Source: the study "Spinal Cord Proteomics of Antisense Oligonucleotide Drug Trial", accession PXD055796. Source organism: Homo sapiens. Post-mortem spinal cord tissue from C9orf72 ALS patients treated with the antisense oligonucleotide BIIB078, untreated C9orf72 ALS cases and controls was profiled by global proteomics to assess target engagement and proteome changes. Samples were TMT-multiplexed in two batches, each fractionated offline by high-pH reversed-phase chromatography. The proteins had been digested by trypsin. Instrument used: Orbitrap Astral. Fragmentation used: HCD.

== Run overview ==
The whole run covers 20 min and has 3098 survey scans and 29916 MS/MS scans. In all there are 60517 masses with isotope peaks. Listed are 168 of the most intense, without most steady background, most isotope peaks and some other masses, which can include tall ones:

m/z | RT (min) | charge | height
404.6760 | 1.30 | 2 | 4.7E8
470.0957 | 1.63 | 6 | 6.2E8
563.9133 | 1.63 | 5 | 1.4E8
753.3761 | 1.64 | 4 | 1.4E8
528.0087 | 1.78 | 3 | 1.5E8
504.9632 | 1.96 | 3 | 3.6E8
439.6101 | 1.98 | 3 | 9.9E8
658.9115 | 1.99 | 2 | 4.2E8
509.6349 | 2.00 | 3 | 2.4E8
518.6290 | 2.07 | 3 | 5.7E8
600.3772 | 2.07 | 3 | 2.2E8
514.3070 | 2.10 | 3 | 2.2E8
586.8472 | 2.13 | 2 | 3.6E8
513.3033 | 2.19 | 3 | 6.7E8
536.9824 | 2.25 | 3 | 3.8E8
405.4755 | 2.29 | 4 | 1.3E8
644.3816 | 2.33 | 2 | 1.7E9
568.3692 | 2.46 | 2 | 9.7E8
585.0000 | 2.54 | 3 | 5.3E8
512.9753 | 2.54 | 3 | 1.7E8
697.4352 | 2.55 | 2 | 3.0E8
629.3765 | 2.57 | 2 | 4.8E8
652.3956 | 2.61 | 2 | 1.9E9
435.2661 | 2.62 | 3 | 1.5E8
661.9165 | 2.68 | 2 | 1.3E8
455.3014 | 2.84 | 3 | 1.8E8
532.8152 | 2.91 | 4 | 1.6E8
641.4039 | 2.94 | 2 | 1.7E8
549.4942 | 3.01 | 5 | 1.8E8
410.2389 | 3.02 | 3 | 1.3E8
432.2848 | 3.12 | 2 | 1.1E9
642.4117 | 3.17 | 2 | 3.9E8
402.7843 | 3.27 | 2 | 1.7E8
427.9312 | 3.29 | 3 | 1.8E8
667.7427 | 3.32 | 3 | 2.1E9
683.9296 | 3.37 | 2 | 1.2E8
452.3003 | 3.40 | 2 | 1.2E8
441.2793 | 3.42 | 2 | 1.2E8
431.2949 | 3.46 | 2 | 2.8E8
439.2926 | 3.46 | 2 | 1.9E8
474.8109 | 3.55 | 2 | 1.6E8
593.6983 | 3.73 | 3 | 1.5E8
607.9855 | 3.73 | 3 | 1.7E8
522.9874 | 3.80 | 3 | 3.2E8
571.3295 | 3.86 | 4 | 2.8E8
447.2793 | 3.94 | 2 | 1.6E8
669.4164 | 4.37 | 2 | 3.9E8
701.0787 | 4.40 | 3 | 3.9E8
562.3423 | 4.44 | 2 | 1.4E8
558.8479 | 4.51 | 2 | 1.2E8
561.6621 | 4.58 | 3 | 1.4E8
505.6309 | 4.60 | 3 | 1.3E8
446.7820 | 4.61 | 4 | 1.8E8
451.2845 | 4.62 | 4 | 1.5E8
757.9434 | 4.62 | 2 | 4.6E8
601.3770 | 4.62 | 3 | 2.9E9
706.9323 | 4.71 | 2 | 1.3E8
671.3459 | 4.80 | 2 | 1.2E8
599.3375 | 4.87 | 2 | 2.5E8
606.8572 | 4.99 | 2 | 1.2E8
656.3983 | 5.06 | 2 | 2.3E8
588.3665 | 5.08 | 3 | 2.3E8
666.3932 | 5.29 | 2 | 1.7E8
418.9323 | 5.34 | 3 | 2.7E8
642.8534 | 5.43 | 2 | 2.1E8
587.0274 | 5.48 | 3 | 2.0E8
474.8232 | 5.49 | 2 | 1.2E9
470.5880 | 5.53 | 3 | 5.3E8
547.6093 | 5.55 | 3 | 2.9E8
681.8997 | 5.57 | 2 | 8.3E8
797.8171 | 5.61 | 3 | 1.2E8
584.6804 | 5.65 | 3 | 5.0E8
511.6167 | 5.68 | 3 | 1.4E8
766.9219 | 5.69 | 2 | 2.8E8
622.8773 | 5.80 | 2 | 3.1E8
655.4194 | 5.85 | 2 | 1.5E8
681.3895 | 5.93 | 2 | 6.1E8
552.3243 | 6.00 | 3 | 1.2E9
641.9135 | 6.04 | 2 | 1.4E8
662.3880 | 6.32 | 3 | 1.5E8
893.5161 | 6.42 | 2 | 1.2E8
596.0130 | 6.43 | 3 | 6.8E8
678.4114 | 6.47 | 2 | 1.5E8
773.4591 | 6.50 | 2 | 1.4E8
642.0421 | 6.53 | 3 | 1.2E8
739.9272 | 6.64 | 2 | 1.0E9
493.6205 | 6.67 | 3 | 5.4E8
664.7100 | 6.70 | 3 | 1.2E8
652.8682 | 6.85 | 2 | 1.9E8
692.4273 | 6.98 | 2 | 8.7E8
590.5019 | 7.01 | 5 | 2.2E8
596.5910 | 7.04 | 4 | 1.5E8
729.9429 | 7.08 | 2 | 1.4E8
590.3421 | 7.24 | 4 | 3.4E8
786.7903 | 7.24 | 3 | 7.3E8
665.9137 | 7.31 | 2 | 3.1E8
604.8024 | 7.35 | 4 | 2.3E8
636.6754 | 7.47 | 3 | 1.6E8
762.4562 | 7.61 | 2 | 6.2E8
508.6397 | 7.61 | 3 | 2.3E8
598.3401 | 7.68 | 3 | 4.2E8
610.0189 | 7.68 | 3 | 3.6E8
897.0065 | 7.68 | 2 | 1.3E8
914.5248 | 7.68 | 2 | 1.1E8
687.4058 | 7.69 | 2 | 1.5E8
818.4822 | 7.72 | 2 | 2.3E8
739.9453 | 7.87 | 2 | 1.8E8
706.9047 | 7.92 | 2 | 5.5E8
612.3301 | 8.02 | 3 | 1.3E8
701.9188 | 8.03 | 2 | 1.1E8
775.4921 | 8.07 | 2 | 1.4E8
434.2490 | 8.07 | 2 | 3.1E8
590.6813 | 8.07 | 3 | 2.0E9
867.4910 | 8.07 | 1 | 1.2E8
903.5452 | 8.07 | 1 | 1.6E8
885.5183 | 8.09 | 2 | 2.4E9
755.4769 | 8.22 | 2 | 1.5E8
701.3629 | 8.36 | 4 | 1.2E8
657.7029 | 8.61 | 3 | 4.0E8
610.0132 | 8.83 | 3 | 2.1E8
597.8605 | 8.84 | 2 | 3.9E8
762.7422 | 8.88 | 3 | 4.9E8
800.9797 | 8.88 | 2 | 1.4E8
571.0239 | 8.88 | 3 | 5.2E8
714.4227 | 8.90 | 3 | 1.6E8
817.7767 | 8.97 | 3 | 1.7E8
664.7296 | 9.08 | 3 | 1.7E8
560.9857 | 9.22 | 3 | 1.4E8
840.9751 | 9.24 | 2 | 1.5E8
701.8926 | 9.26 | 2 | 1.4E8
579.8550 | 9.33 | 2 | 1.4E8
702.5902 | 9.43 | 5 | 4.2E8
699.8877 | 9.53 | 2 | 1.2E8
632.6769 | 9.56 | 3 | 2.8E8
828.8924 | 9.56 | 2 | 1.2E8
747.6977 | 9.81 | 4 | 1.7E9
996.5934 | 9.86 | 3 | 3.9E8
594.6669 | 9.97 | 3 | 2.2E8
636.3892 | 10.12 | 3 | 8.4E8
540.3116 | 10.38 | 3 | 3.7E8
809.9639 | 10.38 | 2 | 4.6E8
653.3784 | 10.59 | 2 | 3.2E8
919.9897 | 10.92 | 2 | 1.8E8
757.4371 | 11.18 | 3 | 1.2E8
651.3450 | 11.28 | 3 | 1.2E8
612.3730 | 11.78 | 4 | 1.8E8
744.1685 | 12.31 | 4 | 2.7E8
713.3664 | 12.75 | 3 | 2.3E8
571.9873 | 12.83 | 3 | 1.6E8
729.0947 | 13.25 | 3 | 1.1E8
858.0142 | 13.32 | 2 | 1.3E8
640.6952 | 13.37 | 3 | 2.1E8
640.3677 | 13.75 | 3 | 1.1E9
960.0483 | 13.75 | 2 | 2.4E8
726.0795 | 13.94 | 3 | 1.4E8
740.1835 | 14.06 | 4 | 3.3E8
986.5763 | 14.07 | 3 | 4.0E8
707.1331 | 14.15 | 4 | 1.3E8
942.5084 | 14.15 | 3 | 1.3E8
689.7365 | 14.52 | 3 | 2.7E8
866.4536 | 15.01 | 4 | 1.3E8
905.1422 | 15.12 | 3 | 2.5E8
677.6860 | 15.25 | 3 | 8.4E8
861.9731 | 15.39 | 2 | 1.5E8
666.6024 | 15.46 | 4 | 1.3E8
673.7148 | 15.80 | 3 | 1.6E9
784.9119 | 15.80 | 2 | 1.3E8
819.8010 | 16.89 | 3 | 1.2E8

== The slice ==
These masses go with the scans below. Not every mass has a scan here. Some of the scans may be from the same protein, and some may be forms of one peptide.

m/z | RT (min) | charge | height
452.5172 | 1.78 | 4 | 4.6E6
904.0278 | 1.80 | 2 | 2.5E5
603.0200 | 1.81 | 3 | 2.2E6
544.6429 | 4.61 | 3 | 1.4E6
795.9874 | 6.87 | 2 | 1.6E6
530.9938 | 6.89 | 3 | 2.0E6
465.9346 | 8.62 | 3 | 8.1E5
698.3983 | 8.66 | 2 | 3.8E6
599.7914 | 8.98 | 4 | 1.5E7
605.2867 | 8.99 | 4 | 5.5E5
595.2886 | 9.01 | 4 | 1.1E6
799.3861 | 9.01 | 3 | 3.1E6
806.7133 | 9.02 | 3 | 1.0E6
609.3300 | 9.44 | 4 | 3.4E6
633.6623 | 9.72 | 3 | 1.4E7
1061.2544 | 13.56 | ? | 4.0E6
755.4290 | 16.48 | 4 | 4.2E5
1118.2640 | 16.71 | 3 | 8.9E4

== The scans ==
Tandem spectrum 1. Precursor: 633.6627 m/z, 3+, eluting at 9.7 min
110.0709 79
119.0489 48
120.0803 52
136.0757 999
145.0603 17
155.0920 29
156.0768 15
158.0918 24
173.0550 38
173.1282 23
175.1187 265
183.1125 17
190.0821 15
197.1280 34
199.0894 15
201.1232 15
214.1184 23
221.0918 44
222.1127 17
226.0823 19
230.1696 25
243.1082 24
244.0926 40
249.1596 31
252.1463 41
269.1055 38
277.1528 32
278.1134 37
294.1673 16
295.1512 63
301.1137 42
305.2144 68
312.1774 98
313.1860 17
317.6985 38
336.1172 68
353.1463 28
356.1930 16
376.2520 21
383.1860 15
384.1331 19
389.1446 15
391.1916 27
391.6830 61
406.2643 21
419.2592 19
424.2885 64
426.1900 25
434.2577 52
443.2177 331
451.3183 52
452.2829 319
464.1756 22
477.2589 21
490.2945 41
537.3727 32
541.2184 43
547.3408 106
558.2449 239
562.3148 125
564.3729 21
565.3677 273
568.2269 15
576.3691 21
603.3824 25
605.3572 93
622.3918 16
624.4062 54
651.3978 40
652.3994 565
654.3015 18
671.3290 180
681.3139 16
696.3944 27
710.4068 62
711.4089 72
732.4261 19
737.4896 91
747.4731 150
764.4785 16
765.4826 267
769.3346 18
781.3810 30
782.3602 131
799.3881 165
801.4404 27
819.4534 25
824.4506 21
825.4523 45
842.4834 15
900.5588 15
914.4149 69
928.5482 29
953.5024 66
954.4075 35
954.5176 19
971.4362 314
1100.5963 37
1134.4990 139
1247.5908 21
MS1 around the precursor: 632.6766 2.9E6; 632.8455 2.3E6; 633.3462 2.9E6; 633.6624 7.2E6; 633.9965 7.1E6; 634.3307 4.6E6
Possible sequences:
* (+304.21)-FLSLYGDQIDMHR: 99%
Source protein: Isochorismatase domain-containing protein 1 (ISOC1, Q96CN7)
Fragment matches: 110.0709 = imm(H), 120.0803 = imm(F), 136.0757 = imm(Y), 145.0603 = internal GD-CO, 158.0918 = y1-NH3, 173.0550 = internal GD, 173.1282 = internal LS-CO, 175.1187 = y1, 183.1125 = internal LS-H2O, 201.1232 = internal LS, 221.0918 = internal YG, 222.1127 = y3++, 244.0926 = internal DQ, 249.1596 = internal LY-CO, 269.1055 = internal MH, 277.1528 = internal LY, 294.1673 = y2-H2O, 295.1512 = y2-NH3, 301.1137 = internal GDQ, 305.2144 = tag ion, 312.1774 = y2, 336.1172 = internal YGD, 384.1331 = internal DMH, 391.1916 = y6-H2O++, 391.6830 = y6-NH3++, 424.2885 = a1, 426.1900 = y3-NH3, 443.2177 = y3, 452.2829 = b1, 464.1756 = internal YGDQ, 537.3727 = a2, 541.2184 = y4-NH3, 558.2449 = y4, 565.3677 = b2, 624.4062 = a3, 652.3994 = b3, 654.3015 = y5-NH3, 671.3290 = y5, 737.4896 = a4, 747.4731 = b4-H2O, 765.4826 = b4, 781.3810 = y6-H2O, 782.3602 = y6-NH3, 799.3881 = y6, 914.4149 = y7, 928.5482 = b5, 954.4075 = y8-NH3, 971.4362 = y8, 1100.5963 = b7, 1134.4990 = y9, 1247.5908 = y10

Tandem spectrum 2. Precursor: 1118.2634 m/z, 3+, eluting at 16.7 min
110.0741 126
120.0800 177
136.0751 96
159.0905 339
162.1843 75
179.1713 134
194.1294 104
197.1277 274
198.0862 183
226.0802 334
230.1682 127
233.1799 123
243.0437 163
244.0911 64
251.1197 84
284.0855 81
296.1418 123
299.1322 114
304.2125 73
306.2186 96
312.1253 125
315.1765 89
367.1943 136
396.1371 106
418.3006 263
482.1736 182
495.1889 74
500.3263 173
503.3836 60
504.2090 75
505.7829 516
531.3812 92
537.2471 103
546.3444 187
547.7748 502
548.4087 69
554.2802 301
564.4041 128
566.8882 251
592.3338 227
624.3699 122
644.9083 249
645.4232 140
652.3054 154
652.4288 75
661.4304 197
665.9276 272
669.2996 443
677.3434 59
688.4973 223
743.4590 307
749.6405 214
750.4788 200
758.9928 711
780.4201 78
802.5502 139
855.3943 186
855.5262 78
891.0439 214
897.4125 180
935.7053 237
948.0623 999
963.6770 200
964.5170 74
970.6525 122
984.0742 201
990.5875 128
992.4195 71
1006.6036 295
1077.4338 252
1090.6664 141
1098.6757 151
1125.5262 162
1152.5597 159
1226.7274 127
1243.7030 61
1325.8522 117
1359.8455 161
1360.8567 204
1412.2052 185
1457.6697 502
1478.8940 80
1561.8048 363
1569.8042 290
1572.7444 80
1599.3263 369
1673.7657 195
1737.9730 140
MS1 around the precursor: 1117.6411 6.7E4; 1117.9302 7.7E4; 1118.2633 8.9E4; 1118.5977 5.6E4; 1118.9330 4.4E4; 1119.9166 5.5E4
Possible sequences:
* (+304.21)-LLK(+304.21)PAEAALYTDAFNEVIDDFMTR via the M+1 peak: 90%
Source protein: Sterol 26-hydroxylase, mitochondrial (CYP27A1, Q02318)
Fragment matches: 120.0800 = imm(F), 136.0751 = imm(Y), 418.3006 = b1, 495.1889 = internal DFMT, 503.3836 = a2, 531.3812 = b2, 537.2471 = y4-NH3, 554.2802 = y4, 669.2996 = y5, 897.4125 = y7, 935.7053 = a3, 948.0623 = b12++, 963.6770 = b3, 1125.5262 = y9, 1457.6697 = y12, 1673.7657 = y14

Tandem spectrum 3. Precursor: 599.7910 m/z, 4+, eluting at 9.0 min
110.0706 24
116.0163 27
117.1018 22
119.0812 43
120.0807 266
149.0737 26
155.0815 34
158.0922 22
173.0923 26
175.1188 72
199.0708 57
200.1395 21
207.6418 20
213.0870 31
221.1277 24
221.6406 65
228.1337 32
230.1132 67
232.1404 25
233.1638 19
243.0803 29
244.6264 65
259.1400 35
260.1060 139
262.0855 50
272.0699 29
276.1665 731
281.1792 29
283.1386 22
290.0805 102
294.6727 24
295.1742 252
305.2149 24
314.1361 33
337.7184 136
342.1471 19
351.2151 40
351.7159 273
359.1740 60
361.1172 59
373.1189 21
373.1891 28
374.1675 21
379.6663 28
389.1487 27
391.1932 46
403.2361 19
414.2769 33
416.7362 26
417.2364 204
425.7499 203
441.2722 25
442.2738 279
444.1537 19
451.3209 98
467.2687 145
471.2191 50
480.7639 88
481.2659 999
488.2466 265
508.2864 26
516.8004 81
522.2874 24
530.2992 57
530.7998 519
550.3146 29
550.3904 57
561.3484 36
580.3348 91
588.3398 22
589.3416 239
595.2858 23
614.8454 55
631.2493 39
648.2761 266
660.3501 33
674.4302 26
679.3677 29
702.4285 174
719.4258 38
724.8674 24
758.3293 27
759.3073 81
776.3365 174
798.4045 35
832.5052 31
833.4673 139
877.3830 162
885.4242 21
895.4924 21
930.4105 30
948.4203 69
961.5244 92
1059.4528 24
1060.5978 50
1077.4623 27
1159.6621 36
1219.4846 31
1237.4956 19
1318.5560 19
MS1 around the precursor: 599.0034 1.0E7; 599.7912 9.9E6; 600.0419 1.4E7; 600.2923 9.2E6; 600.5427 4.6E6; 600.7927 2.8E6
Possible sequences:
* (+304.21)-HFIMQVVC(+57.02)EATQC(+57.02)PDTR: 99%
Source protein: Importin subunit beta-1 (KPNB1, Q14974)
Fragment matches: 110.0706 = imm(H), 120.0807 = imm(F), 155.0815 = internal AT-H2O, 158.0922 = y1-NH3, 173.0923 = internal AT, 175.1188 = y1, 200.1395 = internal QV-CO, 213.0870 = internal PD, 221.6406 = b1++, 228.1337 = internal QV, 230.1132 = internal TQ, 244.6264 = y4++, 259.1400 = y2-NH3, 260.1060 = internal MQ, 262.0855 = internal C(+57.02)E-CO, 272.0699 = internal C(+57.02)E-H2O, 276.1665 = y2, 290.0805 = internal C(+57.02)E, 295.1742 = b2++, 305.2149 = tag ion, 314.1361 = internal PDT, 351.7159 = b3++, 359.1740 = internal MQV, 361.1172 = internal C(+57.02)EA, 373.1189 = internal C(+57.02)PD, 373.1891 = internal IMQ, 374.1675 = y3-NH3, 379.6663 = y6-H2O++, 389.1487 = internal VC(+57.02)E, 391.1932 = y3, 414.2769 = a1, 417.2364 = b4++, 442.2738 = b1, 471.2191 = y4-NH3, 481.2659 = b5++, 488.2466 = y4, 522.2874 = b6-NH3++, 530.7998 = b6++, 561.3484 = a2, 580.3348 = b7++, 589.3416 = b2, 595.2858 = p-H2O++++, 631.2493 = y5-NH3, 648.2761 = y5, 660.3501 = b8++, 674.4302 = a3, 702.4285 = b3, 724.8674 = b9++, 758.3293 = y6-H2O, 759.3073 = y6-NH3, 776.3365 = y6, 833.4673 = b4, 877.3830 = y7, 930.4105 = y8-H2O, 948.4203 = y8, 961.5244 = b5, 1059.4528 = y9-H2O, 1060.5978 = b6, 1077.4623 = y9, 1159.6621 = b7, 1219.4846 = y10-H2O, 1237.4956 = y10, 1318.5560 = y11-H2O

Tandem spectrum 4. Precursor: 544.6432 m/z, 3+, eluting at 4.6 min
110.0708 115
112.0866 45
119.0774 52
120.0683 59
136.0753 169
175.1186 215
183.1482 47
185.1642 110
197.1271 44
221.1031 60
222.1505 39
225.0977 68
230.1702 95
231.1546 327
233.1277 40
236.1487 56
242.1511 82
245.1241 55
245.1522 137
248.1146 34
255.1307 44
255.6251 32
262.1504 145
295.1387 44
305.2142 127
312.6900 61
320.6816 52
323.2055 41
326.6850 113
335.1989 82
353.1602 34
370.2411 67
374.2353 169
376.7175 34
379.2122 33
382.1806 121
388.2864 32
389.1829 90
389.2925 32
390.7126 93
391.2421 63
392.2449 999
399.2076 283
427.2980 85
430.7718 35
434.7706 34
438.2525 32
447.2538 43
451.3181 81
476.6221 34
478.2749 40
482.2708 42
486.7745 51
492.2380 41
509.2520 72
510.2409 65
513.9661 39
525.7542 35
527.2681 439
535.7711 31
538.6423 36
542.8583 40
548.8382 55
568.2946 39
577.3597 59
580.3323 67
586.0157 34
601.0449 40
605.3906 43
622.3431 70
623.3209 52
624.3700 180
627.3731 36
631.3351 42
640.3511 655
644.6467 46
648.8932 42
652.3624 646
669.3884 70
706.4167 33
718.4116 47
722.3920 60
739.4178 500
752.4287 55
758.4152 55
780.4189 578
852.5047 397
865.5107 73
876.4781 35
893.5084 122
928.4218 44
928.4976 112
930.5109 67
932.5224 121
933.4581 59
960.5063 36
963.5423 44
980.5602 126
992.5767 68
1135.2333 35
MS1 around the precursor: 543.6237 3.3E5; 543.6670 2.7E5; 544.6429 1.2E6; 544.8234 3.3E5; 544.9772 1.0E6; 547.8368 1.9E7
Possible sequences:
* (+304.21)-SPYQLVLQHSR: 99%
Source protein: Transforming growth factor-beta-induced protein ig-h3 (TGFBI, Q15582)
Fragment matches: 110.0708 = imm(H), 112.0866 = imm(R-NH3), 136.0753 = imm(Y), 175.1186 = y1, 225.0977 = internal HS, 242.1511 = internal QL, 245.1241 = y2-NH3, 255.1307 = y4-H2O++, 255.6251 = y4-NH3++, 262.1504 = y2, 305.2142 = tag ion, 320.6816 = y5++, 382.1806 = y3-NH3, 389.1829 = internal PYQ, 392.2449 = b1, 399.2076 = y3, 478.2749 = internal VLQH, 482.2708 = y8-NH3++, 509.2520 = y4-H2O, 510.2409 = y4-NH3, 527.2681 = y4, 538.6423 = p-H2O+++, 622.3431 = y5-H2O, 623.3209 = y5-NH3, 624.3700 = a3, 640.3511 = y5, 652.3624 = b3, 722.3920 = y6-NH3, 739.4178 = y6, 752.4287 = a4, 780.4189 = b4, 852.5047 = y7, 865.5107 = a5, 876.4781 = b5-NH3, 893.5084 = b5, 963.5423 = y8-NH3, 980.5602 = y8, 992.5767 = b6

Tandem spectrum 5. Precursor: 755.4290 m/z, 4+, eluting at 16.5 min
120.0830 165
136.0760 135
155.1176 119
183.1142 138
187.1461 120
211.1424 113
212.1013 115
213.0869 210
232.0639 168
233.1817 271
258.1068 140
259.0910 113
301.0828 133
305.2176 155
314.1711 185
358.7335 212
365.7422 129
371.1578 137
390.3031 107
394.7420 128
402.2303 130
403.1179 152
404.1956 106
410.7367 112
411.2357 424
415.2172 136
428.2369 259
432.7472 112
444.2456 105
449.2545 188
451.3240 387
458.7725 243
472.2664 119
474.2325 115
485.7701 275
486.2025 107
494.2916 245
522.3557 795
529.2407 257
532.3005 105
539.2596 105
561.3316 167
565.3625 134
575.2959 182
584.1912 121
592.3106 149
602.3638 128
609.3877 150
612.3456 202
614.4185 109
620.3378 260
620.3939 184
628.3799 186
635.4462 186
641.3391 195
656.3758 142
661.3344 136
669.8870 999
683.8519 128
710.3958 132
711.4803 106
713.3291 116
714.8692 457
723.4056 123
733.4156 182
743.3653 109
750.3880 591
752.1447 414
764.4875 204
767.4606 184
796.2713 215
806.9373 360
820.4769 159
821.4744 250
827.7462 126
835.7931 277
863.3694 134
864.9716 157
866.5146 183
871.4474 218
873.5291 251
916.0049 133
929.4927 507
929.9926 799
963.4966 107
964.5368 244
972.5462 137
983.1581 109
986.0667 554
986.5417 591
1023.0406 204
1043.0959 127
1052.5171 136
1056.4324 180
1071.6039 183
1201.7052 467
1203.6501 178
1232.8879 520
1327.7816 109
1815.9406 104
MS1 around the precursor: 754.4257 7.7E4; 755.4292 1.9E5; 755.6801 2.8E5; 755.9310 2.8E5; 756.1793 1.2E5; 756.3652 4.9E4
Possible sequences:
* (+304.21)-DILATNGVIHYIDELLIPDSAK(+304.21): 90%
Source protein: Transforming growth factor-beta-induced protein ig-h3 (TGFBI, Q15582)
Fragment matches: 136.0760 = imm(Y), 371.1578 = internal PDSA, 402.2303 = y5-H2O++, 411.2357 = y5++, 451.3240 = y1, 458.7725 = y6-H2O++, 522.3557 = y2, 529.2407 = internal HYID, 609.3877 = y3, 669.8870 = b10++, 821.4744 = y5, 929.9926 = b14++, 972.5462 = b7-NH3, 986.5417 = b15++, 1043.0959 = b16++, 1071.6039 = b8-NH3, 1201.7052 = b9

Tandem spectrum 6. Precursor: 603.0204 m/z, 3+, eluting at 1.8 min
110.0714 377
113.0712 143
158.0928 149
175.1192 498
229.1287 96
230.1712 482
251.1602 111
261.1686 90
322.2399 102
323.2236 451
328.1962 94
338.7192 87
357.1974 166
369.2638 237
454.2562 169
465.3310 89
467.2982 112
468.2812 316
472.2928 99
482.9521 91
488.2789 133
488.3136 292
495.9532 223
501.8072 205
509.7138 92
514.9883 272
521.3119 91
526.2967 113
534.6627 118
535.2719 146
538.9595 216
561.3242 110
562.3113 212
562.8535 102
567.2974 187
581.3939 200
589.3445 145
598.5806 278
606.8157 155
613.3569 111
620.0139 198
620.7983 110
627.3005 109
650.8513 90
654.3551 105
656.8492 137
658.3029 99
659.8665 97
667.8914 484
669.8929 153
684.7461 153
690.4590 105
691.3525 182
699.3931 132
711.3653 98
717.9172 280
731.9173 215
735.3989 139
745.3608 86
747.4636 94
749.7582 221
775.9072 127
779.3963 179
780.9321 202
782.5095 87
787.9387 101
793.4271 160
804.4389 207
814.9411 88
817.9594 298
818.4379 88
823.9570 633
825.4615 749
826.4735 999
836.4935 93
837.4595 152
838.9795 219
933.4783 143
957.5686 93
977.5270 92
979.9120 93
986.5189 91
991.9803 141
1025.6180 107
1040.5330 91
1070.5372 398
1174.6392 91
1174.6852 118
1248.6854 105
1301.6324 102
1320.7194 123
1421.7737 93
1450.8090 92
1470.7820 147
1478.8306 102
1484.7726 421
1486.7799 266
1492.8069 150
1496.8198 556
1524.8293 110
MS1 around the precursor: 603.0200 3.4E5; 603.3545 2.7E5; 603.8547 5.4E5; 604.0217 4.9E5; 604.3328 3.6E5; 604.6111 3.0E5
Possible sequences:
* (+304.21)-K(+304.21)HEISMQVAR: 99%
Source protein: 1-acyl-sn-glycerol-3-phosphate acyltransferase delta (AGPAT4, Q9NRZ5)
Fragment matches: 110.0714 = imm(H), 158.0928 = y1-NH3, 175.1192 = y1, 229.1287 = y2-NH3, 328.1962 = y3-NH3, 369.2638 = b1++, 667.8914 = b6++, 691.3525 = y6, 731.9173 = b7++, 804.4389 = y7, 933.4783 = y8, 1070.5372 = y9

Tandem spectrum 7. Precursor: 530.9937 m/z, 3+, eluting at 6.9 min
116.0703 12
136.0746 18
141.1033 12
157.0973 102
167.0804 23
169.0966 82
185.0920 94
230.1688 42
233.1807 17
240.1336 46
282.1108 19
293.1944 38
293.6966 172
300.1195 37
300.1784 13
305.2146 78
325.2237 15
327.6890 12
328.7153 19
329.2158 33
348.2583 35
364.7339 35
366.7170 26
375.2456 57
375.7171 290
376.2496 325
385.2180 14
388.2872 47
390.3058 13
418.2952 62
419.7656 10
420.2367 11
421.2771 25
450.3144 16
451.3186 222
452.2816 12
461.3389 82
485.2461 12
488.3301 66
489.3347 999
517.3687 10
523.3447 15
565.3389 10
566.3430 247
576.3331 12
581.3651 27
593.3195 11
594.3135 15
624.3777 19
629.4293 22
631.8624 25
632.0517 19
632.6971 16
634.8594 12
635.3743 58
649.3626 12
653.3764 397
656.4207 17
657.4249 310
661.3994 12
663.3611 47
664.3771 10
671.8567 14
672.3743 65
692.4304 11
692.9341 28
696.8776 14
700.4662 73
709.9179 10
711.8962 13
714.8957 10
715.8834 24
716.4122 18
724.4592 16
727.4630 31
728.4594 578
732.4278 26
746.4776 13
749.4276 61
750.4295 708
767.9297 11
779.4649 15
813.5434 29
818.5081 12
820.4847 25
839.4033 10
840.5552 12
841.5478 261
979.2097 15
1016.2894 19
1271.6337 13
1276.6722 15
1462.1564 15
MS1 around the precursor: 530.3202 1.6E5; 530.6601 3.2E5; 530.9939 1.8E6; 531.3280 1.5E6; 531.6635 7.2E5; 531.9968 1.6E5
Possible sequences:
* (+304.21)-AIPAALPSDK(+304.21): 99%
Source protein: Sterol 26-hydroxylase, mitochondrial (CYP27A1, Q02318)
Fragment matches: 141.1033 = internal PA-CO, 157.0973 = internal PS-CO, 167.0804 = internal PS-H2O, 169.0966 = internal PA, 185.0920 = internal PS, 240.1336 = internal PAA, 300.1195 = internal PSD, 305.2146 = tag ion, 348.2583 = a1, 366.7170 = y4-H2O++, 375.7171 = y4++, 376.2496 = b1, 451.3186 = y1, 461.3389 = a2, 489.3347 = b2, 566.3430 = y2, 629.4293 = a4, 653.3764 = y3, 657.4249 = b4, 700.4662 = a5, 728.4594 = b5, 750.4295 = y4, 813.5434 = a6, 841.5478 = b6

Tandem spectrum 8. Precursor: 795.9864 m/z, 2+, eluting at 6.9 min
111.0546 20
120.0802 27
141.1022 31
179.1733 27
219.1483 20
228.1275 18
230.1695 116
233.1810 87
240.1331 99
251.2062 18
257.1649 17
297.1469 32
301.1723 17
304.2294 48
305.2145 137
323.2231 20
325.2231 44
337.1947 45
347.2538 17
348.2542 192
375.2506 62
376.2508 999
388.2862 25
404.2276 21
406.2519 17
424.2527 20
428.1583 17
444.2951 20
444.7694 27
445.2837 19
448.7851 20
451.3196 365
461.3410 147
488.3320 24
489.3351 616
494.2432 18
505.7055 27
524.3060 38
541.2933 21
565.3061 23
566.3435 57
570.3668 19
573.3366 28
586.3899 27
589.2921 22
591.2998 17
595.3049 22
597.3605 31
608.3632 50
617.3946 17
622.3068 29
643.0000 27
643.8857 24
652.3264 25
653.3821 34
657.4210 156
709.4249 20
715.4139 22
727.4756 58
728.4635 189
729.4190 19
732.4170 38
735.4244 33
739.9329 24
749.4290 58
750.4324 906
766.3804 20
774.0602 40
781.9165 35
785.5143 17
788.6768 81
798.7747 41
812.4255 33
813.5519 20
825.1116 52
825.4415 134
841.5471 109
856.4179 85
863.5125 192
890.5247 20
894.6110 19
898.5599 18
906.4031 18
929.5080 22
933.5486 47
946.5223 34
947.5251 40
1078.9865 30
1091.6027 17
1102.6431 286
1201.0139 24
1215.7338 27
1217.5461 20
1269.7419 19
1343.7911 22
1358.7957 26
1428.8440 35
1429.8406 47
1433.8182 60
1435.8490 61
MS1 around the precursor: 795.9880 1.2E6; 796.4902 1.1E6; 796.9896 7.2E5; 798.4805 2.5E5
Same neutral mass as scan 7, in a different charge state and at about the same time. Recurring here: scan 7's b2, b4, b5, b6, y1, y2, y3 and y4.
Possible sequences:
* (+304.21)-AIPAALPSDK(+304.21): 99%
Source protein: Sterol 26-hydroxylase, mitochondrial (CYP27A1, Q02318)
Fragment matches: 240.1331 = internal PAA, 305.2145 = tag ion, 348.2542 = a1, 376.2508 = b1, 451.3196 = y1, 461.3410 = a2, 489.3351 = b2, 566.3435 = y2, 586.3899 = b3, 608.3632 = y9++, 653.3821 = y3, 657.4210 = b4, 728.4635 = b5, 732.4170 = y4-H2O, 750.4324 = y4, 813.5519 = a6, 841.5471 = b6, 863.5125 = y5, 1102.6431 = y8, 1215.7338 = y9

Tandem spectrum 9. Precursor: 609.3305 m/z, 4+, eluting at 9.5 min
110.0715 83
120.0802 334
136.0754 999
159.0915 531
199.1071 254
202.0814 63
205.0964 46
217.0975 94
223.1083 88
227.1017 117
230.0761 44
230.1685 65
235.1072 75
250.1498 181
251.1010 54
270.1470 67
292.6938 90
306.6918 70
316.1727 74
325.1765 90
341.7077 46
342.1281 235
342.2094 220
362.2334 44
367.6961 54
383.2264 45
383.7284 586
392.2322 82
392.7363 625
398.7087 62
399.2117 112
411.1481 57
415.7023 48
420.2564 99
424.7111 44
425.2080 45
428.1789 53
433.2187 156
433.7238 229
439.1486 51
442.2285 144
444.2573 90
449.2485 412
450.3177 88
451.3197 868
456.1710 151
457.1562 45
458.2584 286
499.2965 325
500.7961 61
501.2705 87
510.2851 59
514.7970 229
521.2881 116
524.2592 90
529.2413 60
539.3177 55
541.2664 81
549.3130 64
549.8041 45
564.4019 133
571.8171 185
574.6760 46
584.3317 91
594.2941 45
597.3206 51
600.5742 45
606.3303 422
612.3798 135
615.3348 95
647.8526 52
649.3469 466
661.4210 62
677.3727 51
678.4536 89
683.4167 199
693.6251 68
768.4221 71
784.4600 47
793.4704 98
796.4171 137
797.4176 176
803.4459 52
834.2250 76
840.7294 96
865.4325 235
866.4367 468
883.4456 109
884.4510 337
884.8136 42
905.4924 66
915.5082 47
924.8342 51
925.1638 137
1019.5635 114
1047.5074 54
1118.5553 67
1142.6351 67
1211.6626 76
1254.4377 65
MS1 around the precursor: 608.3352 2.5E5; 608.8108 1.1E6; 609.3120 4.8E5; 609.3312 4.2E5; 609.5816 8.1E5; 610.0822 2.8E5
Possible sequences:
* (+304.21)-GHLATMLNSWPEDNIK(+304.21): 99%
Source protein: NADP-dependent malic enzyme, mitochondrial (ME3, Q16798)
Fragment matches: 110.0715 = imm(H), 159.0915 = imm(W), 199.1071 = internal PE-CO, 202.0814 = internal NS, 227.1017 = internal PE, 230.0761 = internal DN, 250.1498 = b2++, 306.6918 = b3++, 342.1281 = internal PED, 342.2094 = b4++, 362.2334 = b1, 383.7284 = b5-H2O++, 392.7363 = b5++, 449.2485 = b6-H2O++, 451.3197 = y1, 456.1710 = internal PEDN, 458.2584 = b6++, 499.2965 = b2, 510.2851 = y6++, 514.7970 = b7++, 564.4019 = y2, 571.8171 = b8++, 606.3303 = b9-H2O++, 612.3798 = b3, 615.3348 = b9++, 661.4210 = y3-NH3, 678.4536 = y3, 683.4167 = b4, 784.4600 = b5, 793.4704 = y4, 905.4924 = y5-NH3, 915.5082 = b6, 1019.5635 = y6, 1142.6351 = b8, 1211.6626 = b9-H2O

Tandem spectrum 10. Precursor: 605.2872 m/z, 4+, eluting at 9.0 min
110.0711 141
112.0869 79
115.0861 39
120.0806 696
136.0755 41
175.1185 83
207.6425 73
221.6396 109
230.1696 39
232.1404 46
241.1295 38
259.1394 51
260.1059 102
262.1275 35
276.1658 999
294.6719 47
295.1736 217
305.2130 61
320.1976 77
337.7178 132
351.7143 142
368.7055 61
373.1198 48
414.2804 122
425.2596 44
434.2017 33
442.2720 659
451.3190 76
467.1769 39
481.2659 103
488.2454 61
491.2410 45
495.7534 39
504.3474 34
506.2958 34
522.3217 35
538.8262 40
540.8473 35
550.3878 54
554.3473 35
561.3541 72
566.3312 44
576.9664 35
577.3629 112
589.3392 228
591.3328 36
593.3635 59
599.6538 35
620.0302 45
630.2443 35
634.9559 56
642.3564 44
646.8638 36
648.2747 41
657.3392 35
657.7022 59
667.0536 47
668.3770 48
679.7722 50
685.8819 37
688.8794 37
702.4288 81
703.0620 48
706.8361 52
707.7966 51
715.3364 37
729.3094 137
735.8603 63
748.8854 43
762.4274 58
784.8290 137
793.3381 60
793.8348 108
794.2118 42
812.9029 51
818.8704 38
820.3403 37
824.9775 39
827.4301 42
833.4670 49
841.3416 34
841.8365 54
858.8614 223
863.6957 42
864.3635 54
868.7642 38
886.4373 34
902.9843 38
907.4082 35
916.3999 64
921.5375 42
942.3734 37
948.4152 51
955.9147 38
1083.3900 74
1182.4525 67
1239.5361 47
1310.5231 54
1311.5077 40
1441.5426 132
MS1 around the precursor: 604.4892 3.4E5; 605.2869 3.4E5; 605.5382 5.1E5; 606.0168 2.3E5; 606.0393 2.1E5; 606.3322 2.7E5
Compared with scan 3, the neutral mass is about 21.98 Da heavier. Recurring here: that scan's b3++, b4, b5++, y1, y2, y4, y5 and y8. Moved by the same mass, divided by the ion's charge: that scan's b9++ to 735.8603.
Possible sequences:
* (+304.21)-HFIMQVVC(+57.02)EATQC(+57.02)PDTR with a sodium ion in place of a proton (+21.982 Da) (unlocalised): 90%
Source protein: Importin subunit beta-1 (KPNB1, Q14974)
Fragment matches: 110.0711 = imm(H), 112.0869 = imm(R-NH3), 120.0806 = imm(F), 175.1185 = y1, 221.6396 = b1++, 259.1394 = y2-NH3, 260.1059 = internal MQ, 276.1658 = y2, 295.1736 = b2++, 305.2130 = tag ion, 351.7143 = b3++, 373.1198 = internal C(+57.02)PD, 414.2804 = a1, 442.2720 = b1, 481.2659 = b5++, 488.2454 = y4, 589.3392 = b2, 630.2443 = y10++, 648.2747 = y5, 679.7722 = y11++, 702.4288 = b3, 729.3094 = y12++, 735.8603 = b9++, 784.8290 = y13-NH3++, 793.3381 = y13++, 793.8348 = y13++ isotope, 812.9029 = b11-H2O++, 833.4670 = b4, 858.8614 = y14++, 948.4152 = y8

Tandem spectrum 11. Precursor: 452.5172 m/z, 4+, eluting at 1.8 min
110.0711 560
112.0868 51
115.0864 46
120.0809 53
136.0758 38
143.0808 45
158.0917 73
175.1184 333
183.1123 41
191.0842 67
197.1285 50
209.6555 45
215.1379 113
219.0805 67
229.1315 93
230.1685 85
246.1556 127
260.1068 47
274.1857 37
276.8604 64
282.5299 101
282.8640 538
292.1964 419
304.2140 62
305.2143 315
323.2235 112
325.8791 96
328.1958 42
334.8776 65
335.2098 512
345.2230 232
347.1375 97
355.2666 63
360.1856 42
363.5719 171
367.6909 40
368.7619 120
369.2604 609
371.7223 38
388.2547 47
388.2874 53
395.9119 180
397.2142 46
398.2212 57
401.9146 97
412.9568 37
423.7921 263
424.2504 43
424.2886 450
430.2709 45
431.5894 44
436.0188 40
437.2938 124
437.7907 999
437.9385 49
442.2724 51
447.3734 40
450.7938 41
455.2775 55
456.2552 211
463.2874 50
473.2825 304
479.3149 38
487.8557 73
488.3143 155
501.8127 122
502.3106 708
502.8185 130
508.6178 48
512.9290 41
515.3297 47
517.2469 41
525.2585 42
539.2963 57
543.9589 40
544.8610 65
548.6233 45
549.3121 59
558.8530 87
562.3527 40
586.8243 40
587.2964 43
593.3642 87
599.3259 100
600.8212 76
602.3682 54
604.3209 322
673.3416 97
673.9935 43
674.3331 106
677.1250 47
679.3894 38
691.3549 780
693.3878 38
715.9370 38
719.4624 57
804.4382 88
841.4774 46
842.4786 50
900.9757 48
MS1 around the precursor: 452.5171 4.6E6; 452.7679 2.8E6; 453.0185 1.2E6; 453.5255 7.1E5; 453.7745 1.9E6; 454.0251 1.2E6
Same neutral mass as scan 6, in a different charge state and at about the same time. Shared peaks include scan 6's b1++, y1, y6 and y7.
Possible sequences:
* (+304.21)-K(+304.21)HEISMQVAR: 99%
Source protein: 1-acyl-sn-glycerol-3-phosphate acyltransferase delta (AGPAT4, Q9NRZ5)
Fragment matches: 110.0711 = imm(H), 112.0868 = imm(R-NH3), 158.0917 = y1-NH3, 175.1184 = y1, 191.0842 = internal SM-CO, 219.0805 = internal SM, 229.1315 = y2-NH3, 246.1556 = y2, 260.1068 = internal MQ, 292.1964 = b2+++, 305.2143 = tag ion, 328.1958 = y3-NH3, 335.2098 = b3+++, 345.2230 = y3, 347.1375 = internal SMQ, 369.2604 = b1++, 401.9146 = b5+++, 437.7907 = b2++, 456.2552 = y4-NH3, 473.2825 = y4, 502.3106 = b3++, 558.8530 = b4++, 587.2964 = y5-NH3, 593.3642 = b5-H2O++, 602.3682 = b5++, 604.3209 = y5, 673.3416 = y6-H2O, 674.3331 = y6-NH3, 691.3549 = y6, 804.4382 = y7

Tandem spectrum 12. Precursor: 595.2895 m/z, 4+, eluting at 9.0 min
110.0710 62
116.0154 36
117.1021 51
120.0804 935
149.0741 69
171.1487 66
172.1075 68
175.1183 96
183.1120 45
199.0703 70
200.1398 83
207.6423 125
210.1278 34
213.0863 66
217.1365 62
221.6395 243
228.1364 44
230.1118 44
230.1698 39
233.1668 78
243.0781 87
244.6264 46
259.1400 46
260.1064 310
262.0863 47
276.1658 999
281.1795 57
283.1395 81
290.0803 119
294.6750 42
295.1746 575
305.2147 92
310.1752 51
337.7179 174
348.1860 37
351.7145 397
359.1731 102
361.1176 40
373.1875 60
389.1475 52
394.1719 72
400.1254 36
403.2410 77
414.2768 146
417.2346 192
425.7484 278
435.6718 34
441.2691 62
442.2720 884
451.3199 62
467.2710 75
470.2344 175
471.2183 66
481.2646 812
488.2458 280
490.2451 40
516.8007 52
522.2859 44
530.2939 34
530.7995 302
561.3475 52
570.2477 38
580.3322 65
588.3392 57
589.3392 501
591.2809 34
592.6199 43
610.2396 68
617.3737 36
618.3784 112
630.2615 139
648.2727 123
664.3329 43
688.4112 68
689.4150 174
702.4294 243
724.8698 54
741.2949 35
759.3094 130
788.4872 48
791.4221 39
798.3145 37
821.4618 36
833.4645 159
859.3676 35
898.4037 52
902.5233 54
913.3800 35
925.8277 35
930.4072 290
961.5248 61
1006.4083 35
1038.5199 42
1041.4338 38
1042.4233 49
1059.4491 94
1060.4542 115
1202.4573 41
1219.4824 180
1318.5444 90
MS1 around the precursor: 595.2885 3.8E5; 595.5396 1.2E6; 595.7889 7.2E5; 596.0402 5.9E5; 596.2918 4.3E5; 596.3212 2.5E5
Possible sequences: unidentified

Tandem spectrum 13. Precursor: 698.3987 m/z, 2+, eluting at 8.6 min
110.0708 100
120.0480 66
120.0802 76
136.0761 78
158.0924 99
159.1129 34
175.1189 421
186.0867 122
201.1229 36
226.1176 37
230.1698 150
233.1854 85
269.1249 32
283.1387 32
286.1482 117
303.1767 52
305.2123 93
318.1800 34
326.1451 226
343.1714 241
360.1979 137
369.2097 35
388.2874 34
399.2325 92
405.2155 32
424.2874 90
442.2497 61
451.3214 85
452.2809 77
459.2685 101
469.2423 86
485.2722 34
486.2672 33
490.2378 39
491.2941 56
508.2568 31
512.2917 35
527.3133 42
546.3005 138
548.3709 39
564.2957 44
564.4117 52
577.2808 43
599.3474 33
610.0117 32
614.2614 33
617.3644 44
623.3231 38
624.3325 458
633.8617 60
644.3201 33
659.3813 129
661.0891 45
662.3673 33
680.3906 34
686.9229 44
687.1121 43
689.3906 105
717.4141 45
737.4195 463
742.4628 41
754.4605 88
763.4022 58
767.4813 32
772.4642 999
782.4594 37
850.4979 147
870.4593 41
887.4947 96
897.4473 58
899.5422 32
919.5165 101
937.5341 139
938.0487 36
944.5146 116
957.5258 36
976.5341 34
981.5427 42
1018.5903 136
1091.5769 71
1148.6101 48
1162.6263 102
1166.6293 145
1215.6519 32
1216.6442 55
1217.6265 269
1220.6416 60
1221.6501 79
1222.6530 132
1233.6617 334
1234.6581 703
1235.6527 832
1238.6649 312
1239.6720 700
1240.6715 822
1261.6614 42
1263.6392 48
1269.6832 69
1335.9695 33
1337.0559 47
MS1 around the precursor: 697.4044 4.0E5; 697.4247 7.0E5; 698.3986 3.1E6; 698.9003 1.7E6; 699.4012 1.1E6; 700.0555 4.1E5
Possible sequences:
* (+304.21)-FGDIISVGQR: 99%
Source protein: Isochorismatase domain-containing protein 1 (ISOC1, Q96CN7)
Fragment matches: 120.0802 = imm(F), 158.0924 = y1-NH3, 175.1189 = y1, 286.1482 = y2-NH3, 303.1767 = y2, 305.2123 = tag ion, 343.1714 = y3-NH3, 360.1979 = y3, 424.2874 = a1, 452.2809 = b1, 459.2685 = y4, 491.2941 = b2-H2O, 546.3005 = y5, 624.3325 = b3, 659.3813 = y6, 689.3906 = p-H2O++, 737.4195 = b4, 754.4605 = y7-H2O, 772.4642 = y7, 850.4979 = b5, 870.4593 = y8-NH3, 887.4947 = y8, 919.5165 = b6-H2O, 937.5341 = b6, 944.5146 = y9, 1018.5903 = b7-H2O

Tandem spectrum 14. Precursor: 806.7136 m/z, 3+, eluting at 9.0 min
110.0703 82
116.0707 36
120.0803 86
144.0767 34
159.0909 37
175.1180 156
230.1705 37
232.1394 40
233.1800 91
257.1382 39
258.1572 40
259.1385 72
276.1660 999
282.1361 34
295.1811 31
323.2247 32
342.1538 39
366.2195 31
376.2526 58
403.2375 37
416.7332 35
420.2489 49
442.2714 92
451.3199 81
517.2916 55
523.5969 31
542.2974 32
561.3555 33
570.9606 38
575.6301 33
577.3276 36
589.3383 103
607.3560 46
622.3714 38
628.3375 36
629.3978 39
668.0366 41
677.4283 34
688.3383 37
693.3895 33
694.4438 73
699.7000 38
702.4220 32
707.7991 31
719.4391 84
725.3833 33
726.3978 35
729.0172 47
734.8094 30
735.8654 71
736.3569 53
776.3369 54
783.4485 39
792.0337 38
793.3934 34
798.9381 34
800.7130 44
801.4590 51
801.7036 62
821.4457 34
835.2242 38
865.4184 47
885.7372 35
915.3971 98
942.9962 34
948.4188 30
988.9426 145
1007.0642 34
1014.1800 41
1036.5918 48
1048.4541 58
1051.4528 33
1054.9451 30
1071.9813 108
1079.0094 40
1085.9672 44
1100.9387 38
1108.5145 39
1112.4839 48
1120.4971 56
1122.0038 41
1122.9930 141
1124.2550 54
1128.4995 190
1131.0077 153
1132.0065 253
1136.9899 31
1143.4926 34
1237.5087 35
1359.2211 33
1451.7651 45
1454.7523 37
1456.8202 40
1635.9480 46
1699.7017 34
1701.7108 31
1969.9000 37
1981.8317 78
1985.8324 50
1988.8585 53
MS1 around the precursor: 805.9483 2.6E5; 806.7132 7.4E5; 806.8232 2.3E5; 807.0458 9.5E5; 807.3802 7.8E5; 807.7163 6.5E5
Possible sequences:
* (+304.21)-HFIMQVVC(+57.02)EATQC(+57.02)PDTR, carrying a sodium ion in place of a proton (+21.982 Da) at an undetermined site: 40%
* something unlisted: 60%
Source protein: Importin subunit beta-1 (KPNB1, Q14974), if the peptide is right
Fragment matches: 110.0703 = imm(H), 120.0803 = imm(F), 175.1180 = y1, 258.1572 = y2-H2O, 259.1385 = y2-NH3, 276.1660 = y2, 442.2714 = b1, 589.3383 = b2, 702.4220 = b3, 735.8654 = b9++, 776.3369 = y6, 800.7130 = p-H2O+++, 915.3971 = y15++, 948.4188 = y8, 988.9426 = y16++, 1071.9813 = b15++

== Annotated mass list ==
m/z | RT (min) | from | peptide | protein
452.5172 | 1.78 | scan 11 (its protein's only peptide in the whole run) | (+304.21)-K(+304.21)HEISMQVAR | AGPAT4 (rests on one peptide)
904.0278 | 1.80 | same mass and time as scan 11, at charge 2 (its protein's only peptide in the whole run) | (+304.21)-K(+304.21)HEISMQVAR | AGPAT4 (rests on one peptide)
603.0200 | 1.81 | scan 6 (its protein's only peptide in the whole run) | (+304.21)-K(+304.21)HEISMQVAR | AGPAT4 (rests on one peptide)
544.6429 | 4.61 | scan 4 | (+304.21)-SPYQLVLQHSR | TGFBI
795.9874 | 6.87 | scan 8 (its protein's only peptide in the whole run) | (+304.21)-AIPAALPSDK(+304.21) | CYP27A1 (rests on one peptide)
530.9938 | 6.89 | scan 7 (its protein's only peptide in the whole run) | (+304.21)-AIPAALPSDK(+304.21) | CYP27A1 (rests on one peptide)
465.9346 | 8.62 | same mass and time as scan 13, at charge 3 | (+304.21)-FGDIISVGQR | ISOC1
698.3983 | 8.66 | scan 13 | (+304.21)-FGDIISVGQR | ISOC1
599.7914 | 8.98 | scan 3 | (+304.21)-HFIMQVVC(+57.02)EATQC(+57.02)PDTR | KPNB1
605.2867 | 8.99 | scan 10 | (+304.21)-HFIMQVVC(+57.02)EATQC(+57.02)PDTR with a sodium ion in place of a proton (+21.982 Da); the site is not settled | KPNB1
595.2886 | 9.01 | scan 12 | no label | -
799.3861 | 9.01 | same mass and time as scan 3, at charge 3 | (+304.21)-HFIMQVVC(+57.02)EATQC(+57.02)PDTR | KPNB1
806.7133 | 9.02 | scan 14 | (+304.21)-HFIMQVVC(+57.02)EATQC(+57.02)PDTR and a sodium ion in place of a proton (+21.982 Da), position not fixed by the fragments (only a guess) | KPNB1, if the peptide is right
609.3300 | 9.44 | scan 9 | (+304.21)-GHLATMLNSWPEDNIK(+304.21) | ME3
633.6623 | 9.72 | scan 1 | (+304.21)-FLSLYGDQIDMHR | ISOC1
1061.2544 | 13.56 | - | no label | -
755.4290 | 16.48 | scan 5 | (+304.21)-DILATNGVIHYIDELLIPDSAK(+304.21) | TGFBI
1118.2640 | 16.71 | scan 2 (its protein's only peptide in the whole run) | (+304.21)-LLK(+304.21)PAEAALYTDAFNEVIDDFMTR via the M+1 peak | CYP27A1 (rests on one peptide)

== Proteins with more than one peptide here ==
- Scans 1 and 13: 2 peptides of Isochorismatase domain-containing protein 1 (ISOC1, Q96CN7). These scans cover residues 54-66 and 133-142 of its 298 residues.
- Scans 2, 7 and 8: 2 peptides of Sterol 26-hydroxylase, mitochondrial (CYP27A1, Q02318). These scans cover residues 30-39 and 165-188 of its 531 residues.
- Scans 4 and 5: 2 peptides of Transforming growth factor-beta-induced protein ig-h3 (TGFBI, Q15582). These scans cover residues 28-38 and 356-377 of its 683 residues.